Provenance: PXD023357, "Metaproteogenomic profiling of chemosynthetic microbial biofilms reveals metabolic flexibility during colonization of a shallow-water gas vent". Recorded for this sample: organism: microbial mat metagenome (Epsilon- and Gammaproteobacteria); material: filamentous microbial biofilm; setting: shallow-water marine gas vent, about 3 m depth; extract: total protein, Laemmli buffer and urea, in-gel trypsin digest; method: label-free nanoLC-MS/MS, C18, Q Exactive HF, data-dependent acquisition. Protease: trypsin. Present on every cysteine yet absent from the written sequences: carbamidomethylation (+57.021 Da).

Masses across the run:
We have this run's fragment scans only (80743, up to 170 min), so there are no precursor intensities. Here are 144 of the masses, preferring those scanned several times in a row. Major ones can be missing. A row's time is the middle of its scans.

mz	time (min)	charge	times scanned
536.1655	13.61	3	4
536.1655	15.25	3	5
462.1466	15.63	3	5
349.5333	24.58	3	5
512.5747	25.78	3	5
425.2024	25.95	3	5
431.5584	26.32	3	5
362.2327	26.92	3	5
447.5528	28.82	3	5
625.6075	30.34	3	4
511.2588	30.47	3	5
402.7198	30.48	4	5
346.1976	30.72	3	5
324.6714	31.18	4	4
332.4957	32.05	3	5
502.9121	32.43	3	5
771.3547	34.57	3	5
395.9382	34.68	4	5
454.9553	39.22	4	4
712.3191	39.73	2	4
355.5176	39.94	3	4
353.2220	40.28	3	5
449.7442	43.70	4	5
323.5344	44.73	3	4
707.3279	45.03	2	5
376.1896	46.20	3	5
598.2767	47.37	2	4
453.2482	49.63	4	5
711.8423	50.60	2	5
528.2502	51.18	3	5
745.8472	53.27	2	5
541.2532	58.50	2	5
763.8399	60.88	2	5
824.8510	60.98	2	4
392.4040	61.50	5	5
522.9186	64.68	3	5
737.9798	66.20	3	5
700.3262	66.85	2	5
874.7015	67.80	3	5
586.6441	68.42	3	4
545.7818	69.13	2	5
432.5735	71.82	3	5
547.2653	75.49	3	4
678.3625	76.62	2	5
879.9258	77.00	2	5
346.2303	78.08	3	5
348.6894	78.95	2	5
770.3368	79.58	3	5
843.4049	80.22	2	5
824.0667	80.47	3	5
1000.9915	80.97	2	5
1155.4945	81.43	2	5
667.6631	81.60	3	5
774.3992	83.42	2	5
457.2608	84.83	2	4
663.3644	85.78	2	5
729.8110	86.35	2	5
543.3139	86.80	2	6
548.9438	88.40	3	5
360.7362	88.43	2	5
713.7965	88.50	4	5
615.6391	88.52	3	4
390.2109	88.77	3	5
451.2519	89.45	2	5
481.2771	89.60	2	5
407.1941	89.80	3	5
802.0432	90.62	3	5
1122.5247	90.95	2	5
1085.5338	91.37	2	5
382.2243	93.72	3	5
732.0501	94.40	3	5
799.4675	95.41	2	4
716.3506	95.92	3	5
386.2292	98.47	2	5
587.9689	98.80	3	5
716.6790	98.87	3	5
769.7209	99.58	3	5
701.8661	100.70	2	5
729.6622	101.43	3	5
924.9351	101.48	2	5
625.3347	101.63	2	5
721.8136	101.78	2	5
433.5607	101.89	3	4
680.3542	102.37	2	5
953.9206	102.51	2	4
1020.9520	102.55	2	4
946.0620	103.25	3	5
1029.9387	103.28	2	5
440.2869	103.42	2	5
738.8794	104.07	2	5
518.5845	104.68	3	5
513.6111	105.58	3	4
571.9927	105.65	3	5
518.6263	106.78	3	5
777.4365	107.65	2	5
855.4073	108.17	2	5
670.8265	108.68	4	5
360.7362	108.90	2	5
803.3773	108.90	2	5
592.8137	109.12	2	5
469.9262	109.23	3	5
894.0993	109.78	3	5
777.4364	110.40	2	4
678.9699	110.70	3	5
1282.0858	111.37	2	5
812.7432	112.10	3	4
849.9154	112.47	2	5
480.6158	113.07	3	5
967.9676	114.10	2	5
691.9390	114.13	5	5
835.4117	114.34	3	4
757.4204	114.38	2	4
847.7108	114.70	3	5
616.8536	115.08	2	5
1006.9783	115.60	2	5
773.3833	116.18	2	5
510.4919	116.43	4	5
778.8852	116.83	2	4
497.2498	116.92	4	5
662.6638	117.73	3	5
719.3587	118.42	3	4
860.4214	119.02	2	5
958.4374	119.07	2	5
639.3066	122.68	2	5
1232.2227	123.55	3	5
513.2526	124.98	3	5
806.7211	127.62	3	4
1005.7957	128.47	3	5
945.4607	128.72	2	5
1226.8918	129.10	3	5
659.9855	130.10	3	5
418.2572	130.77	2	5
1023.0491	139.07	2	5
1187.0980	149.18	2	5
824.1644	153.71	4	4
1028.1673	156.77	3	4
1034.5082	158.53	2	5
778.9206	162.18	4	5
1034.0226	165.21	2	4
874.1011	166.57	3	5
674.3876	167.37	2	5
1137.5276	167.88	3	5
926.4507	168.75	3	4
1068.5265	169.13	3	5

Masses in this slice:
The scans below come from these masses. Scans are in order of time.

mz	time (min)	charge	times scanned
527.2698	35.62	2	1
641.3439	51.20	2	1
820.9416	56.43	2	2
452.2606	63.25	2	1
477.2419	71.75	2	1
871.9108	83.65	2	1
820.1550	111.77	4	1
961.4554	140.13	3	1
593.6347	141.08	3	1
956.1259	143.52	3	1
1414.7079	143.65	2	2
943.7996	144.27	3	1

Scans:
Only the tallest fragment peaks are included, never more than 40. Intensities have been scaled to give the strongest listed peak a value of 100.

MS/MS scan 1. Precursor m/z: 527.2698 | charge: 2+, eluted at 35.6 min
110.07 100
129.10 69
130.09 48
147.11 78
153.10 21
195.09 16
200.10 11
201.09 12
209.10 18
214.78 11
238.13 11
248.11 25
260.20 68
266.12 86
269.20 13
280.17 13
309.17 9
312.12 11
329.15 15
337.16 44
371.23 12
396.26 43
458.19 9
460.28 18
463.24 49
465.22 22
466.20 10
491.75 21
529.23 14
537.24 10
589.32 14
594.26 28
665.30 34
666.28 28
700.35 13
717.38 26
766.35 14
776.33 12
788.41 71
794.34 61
Assignments: 147.11 (y(1) +K), 260.20 (y(2) +I), 460.28 (y(4) +AE), 589.32 (y(5) +E), 717.38 (y(6) +Q), 788.41 (y(7) +A), 463.24 (y(8)++ +H), 491.75 (y(9)++ +G), 266.12 (b(3) +AGH), 337.16 (b(4) +A), 465.22 (b(5) +Q), 594.26 (b(6) +E), 665.30 (b(7) +A), 794.34 (b(8) +E), 129.10 (y(1)-H2O), 130.09 (y(1)-NH3), 371.23 (y(3)-H2O), 700.35 (y(6)-NH3), 248.11 (b(3)-H2O), 776.33 (b(8)-H2O), 238.13 (a(3)), 309.17 (a(4)), 766.35 (a(8)), 195.09 (int(GH)), 200.10 (int(AQ)), 201.09 (int(EA)), 209.10 (int(HA)), 329.15 (int(AQE)), 458.19 (int(QEAE)), 466.20 (int(HAQE)), 110.07 (imm. H)
Matches:
  AGHAQEAEIK: confident, 99%

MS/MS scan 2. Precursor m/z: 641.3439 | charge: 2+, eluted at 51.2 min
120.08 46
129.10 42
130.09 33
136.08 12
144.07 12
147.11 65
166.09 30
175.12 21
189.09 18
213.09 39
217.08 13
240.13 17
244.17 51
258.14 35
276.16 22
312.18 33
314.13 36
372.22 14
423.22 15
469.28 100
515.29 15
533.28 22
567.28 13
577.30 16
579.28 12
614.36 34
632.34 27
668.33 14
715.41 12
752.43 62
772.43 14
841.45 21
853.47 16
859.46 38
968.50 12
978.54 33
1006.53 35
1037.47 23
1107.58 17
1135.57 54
Assignments: 147.11 (y(1) +K), 276.16 (y(2) +E), 423.22 (y(3) +F), 567.28 (y(5) +GS), 668.33 (y(6) +T), 515.29 (b(5)), 614.36 (b(6) +V), 715.41 (b(7) +T), 772.43 (b(8) +G), 859.46 (b(9) +S), 1006.53 (b(10) +F), 1135.57 (b(11) +E), 129.10 (y(1)-H2O), 130.09 (y(1)-NH3), 258.14 (y(2)-H2O), 841.45 (b(9)-H2O), 978.54 (a(10)), 1107.58 (a(11)), 632.34 (precursor-H2O++), 189.09 (int(TS)), 120.08 (imm. F)
Matches:
  RATSVVTGSFEK: confident, 99%
Probably mixed in: DTPDTPSVPPQK (2+, m/z 641.32): 217.08 (b(2)), 314.13 (b(3)), 372.22 (y(3)), 469.28 (y(4)), 752.43 (y(7)), 853.47 (y(8)), 968.50 (y(9))

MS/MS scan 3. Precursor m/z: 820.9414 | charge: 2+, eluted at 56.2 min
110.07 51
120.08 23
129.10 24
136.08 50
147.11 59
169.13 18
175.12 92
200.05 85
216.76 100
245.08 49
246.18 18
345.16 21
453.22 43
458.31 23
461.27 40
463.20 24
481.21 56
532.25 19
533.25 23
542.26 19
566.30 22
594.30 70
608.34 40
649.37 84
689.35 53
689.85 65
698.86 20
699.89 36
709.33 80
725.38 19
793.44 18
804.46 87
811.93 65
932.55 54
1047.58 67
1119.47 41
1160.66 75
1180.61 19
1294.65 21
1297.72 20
Assignments: 147.11 (y(1) +K), 246.18 (y(2) +V), 461.27 (y(4) +NT), 608.34 (y(5) +F), 804.46 (y(7) +PV), 932.55 (y(8) +K), 1047.58 (y(9) +D), 1160.66 (y(10) +L), 1297.72 (y(11) +H), 649.37 (y(11)++), 699.89 (y(12)++ +T), 481.21 (b(5)), 594.30 (b(6) +L), 709.33 (b(7) +D), 1180.61 (b(11)), 1294.65 (b(12) +N), 129.10 (y(1)-H2O), 463.20 (b(5)-H2O), 689.35 (b(13)-H2O++), 689.85 (b(13)-NH3++), 453.22 (a(5)), 566.30 (a(6)), 811.93 (precursor-H2O++), 110.07 (imm. H), 120.08 (imm. F)
Matches:
  GGQTHLDKPVFNTVK: confident, 99%

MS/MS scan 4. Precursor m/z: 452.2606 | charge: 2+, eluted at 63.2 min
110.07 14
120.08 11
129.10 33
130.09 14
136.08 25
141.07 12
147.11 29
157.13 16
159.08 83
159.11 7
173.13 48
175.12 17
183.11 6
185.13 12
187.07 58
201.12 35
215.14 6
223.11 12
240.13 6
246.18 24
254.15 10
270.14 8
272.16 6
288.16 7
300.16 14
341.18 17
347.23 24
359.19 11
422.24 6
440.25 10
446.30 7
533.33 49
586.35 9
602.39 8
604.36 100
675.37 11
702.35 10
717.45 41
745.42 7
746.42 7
Assignments: 147.11 (y(1) +K), 246.18 (y(2) +V), 347.23 (y(3) +T), 446.30 (y(4) +V), 533.33 (y(5) +S), 604.36 (y(6) +A), 717.45 (y(7) +L), 187.07 (b(2) +DA), 300.16 (b(3) +L), 129.10 (y(1)-H2O), 130.09 (y(1)-NH3), 586.35 (y(6)-H2O), 159.08 (a(2)), 272.16 (a(3)), 157.13 (int(AL-CO)), 173.13 (int(VT-CO)), 183.11 (int(VT-H2O)), 185.13 (int(AL)), 201.12 (int(VT)), 270.14 (int(SVT-H2O)), 288.16 (int(SVT)), 359.19 (int(ASVT))
Matches:
  DALASVTVK: confident, 99%

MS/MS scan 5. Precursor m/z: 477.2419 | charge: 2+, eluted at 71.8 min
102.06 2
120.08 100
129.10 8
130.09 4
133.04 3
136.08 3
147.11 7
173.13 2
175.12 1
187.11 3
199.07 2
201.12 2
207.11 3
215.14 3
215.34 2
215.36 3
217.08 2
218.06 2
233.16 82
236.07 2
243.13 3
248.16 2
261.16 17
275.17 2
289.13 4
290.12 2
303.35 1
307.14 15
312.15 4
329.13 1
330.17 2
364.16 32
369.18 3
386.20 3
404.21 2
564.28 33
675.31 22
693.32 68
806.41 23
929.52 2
Assignments: 147.11 (y(1) +K), 307.14 (y(2) +C), 364.16 (y(3) +G), 564.28 (y(5) +SL), 693.32 (y(6) +E), 806.41 (y(7) +L), 261.16 (b(2) +FL), 129.10 (y(1)-H2O), 130.09 (y(1)-NH3), 289.13 (y(2)-H2O), 290.12 (y(2)-NH3), 675.31 (y(6)-H2O), 233.16 (a(2)), 173.13 (int(SL-CO)), 199.07 (int(ES-H2O)), 201.12 (int(SL)), 215.14 (int(LE-CO)), 217.08 (int(ES)), 218.06 (int(GC)), 243.13 (int(LE)), 312.15 (int(LES-H2O)), 330.17 (int(LES)), 102.06 (imm. E), 120.08 (imm. F), 133.04 (imm. C(cam))
Matches:
  FLESLGCK: probable, 90%

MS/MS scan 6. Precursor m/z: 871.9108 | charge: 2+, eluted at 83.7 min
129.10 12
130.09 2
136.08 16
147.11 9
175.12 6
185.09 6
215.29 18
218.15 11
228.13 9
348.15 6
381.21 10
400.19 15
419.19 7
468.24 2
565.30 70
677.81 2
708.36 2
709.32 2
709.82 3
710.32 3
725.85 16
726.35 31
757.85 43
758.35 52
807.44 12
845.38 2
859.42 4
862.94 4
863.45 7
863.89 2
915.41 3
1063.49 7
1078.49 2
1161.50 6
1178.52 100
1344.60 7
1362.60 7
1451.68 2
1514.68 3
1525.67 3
Assignments: 147.11 (y(1) +K), 218.15 (y(2) +A), 381.21 (y(3) +Y), 468.24 (y(4) +S), 565.30 (y(5) +P), 758.35 (y(14)++), 400.19 (b(4)), 845.38 (b(8)), 1063.49 (b(10) +FA), 1178.52 (b(11) +D), 1362.60 (b(13) +PS), 1525.67 (b(14) +Y), 129.10 (y(1)-H2O), 130.09 (y(1)-NH3), 1161.50 (b(11)-NH3), 1344.60 (b(13)-H2O), 185.09 (int(PS)), 348.15 (int(PSY)), 419.19 (int(PSYA)), 136.08 (imm. Y)
Matches:
  RAGDIATCFADPSYAK: confident, 99%

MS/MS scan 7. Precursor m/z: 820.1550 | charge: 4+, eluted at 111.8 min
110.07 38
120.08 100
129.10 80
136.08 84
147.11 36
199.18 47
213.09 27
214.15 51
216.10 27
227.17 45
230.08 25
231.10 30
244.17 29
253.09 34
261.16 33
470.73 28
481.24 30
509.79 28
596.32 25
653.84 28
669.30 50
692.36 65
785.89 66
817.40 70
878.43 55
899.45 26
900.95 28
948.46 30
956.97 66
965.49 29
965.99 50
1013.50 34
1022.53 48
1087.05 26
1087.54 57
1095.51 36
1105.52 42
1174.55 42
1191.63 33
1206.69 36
Assignments: none made
Matches: no reliable match

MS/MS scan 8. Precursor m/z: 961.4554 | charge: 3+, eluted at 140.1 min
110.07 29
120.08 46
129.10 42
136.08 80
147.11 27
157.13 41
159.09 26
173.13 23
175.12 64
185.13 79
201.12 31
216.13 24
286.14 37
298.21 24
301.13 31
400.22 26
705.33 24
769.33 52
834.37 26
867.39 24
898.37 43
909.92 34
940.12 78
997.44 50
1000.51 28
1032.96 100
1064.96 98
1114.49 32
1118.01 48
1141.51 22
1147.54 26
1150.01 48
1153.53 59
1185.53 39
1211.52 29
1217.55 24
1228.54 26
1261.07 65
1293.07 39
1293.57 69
Assignments: none made
Matches: unidentified

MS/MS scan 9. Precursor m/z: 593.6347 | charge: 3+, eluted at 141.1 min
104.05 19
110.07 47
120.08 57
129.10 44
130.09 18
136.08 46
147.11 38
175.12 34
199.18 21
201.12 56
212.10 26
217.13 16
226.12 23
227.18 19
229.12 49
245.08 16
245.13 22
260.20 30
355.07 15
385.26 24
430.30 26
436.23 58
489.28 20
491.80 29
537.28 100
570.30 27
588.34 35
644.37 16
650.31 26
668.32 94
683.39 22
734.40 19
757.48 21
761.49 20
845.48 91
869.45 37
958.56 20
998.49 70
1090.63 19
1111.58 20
Assignments: 175.12 (y(1) +R), 436.23 (y(4) +GFG), 537.28 (y(5) +T), 668.32 (y(6) +M), 570.30 (b(5)), 683.39 (b(6) +I), 869.45 (b(8) +AD), 998.49 (b(9) +E), 1111.58 (b(10) +I), 650.31 (y(6)-H2O), 199.18 (int(LI-CO)), 227.18 (int(LI)), 245.08 (int(DE)), 104.05 (imm. M), 110.07 (imm. H), 120.08 (imm. F), 136.08 (imm. Y)
Matches:
  YGVHLIADEIMTGFGR: confident, 99%

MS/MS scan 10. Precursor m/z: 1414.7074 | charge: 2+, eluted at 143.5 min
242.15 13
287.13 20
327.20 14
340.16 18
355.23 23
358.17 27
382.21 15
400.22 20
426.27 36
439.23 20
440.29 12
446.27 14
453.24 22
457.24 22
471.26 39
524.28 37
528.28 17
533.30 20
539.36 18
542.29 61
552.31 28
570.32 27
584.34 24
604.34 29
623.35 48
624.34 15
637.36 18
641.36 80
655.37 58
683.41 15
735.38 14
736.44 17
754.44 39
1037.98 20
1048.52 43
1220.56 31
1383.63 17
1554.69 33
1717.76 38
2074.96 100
Assignments: 446.27 (y(4)), 533.30 (y(5) +S), 604.34 (y(6) +A), 735.38 (y(7) +M), 1048.52 (y(10) +QNA), 1220.56 (y(12) +GD), 1383.63 (y(13) +Y), 1554.69 (y(15) +GN), 1717.76 (y(16) +Y), 2074.96 (y(19) +PFI), 1037.98 (y(19)++), 584.34 (b(6)), 655.37 (b(7) +A), 754.44 (b(8) +V), 637.36 (b(7)-H2O), 736.44 (b(8)-H2O), 242.15 (int(AAV)), 287.13 (int(SQA)), 358.17 (int(SQAA)), 400.22 (int(AISQ))
Matches:
  LAISQAAVPFIYGNYGDQNAMASGITR: probable, 90%

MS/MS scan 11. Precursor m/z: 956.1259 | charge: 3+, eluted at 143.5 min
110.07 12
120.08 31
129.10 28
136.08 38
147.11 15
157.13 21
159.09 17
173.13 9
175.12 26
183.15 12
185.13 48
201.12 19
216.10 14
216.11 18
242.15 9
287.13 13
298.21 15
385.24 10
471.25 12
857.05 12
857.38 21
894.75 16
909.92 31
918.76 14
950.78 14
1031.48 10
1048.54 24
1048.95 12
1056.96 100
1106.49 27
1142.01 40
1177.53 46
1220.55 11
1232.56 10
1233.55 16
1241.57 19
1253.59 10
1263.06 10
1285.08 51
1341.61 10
Assignments: 175.12 (y(1) +R), 1056.96 (y(19)++), 1106.49 (y(20)++ +V), 1142.01 (y(21)++ +A), 1177.53 (y(22)++ +A), 1241.57 (y(23)++ +Q), 1285.08 (y(24)++ +S), 857.05 (y(24)+++), 1341.61 (y(25)++ +I), 894.75 (y(25)+++), 185.13 (b(2) +LA), 298.21 (b(3) +I), 385.24 (b(4) +S), 1232.56 (y(23)-H2O++), 157.13 (a(2)), 173.13 (int(IS-CO)), 201.12 (int(IS)), 216.10 (int(SQ)), 242.15 (int(AAV)), 287.13 (int(SQA)), 120.08 (imm. F), 136.08 (imm. Y), 857.38 (y(24)+++ 13C)
Matches:
  LAISQAAVPFIYGNYGDQNAMASGITR, carrying a potassium ion in place of a proton (+37.956 Da) at an undetermined site: unlikely, 35%
  LAISQAAVPFIYGNYGDQNAMASGLTR + a potassium ion in place of a proton (+37.956 Da) (site open): unlikely, 5%
I/L variants: identical fragment masses.

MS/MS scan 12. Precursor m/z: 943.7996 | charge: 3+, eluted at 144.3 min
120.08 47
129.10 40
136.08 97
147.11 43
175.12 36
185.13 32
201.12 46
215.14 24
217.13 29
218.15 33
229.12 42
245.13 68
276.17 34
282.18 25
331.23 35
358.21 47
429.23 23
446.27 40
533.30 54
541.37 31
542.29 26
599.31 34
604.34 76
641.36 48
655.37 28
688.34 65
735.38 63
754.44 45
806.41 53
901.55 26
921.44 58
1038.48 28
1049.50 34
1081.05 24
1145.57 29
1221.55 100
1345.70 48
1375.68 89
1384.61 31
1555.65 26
Relative to scan 10, this peptide measures about 0.98 Da heavier. The peaks in common include that scan's b(7), b(8), y(4), y(5), y(6) and y(7). Moved by the same mass, divided by the ion's charge: scan 10's y(10) to 1049.50, y(12) to 1221.55, y(13) to 1384.61, y(19)++ to 1038.48.
Assignments: 175.12 (y(1) +R), 276.17 (y(2) +T), 446.27 (y(4) +GI), 533.30 (y(5) +S), 604.34 (y(6) +A), 735.38 (y(7) +M), 806.41 (y(8) +A), 921.44 (y(9) +N(deam)), 1049.50 (y(10) +Q), 1221.55 (y(12) +GD), 1384.61 (y(13) +Y), 1038.48 (y(19)++), 185.13 (b(2) +LA), 655.37 (b(7)), 754.44 (b(8) +V), 201.12 (int(IS)), 215.14 (int(IT)), 217.13 (int(PF-CO)), 245.13 (int(PF)), 358.21 (int(PFI)), 120.08 (imm. F), 136.08 (imm. Y)
Matches:
  LAISQAAVPFIYGNYGDQN(deam)AMASGITR: probable, 85%
  LAISQAAVPFIYGNYGDQN(deam)AMASGLTR: unlikely, 15%
I/L variants: identical fragment masses.

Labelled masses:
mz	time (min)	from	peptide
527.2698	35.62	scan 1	AGHAQEAEIK
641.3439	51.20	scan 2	RATSVVTGSFEK
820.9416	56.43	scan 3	GGQTHLDKPVFNTVK
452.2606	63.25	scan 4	DALASVTVK
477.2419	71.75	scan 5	FLESLGCK
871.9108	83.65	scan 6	RAGDIATCFADPSYAK
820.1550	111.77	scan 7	unassigned
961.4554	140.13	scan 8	unassigned
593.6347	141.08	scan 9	YGVHLIADEIMTGFGR
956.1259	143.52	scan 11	LAISQAAVPFIYGNYGDQNAMASGITR and a potassium ion in place of a proton (+37.956 Da), position not fixed by the fragments (only a guess)
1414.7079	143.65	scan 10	LAISQAAVPFIYGNYGDQNAMASGITR
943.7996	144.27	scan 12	LAISQAAVPFIYGNYGDQN(deam)AMASGITR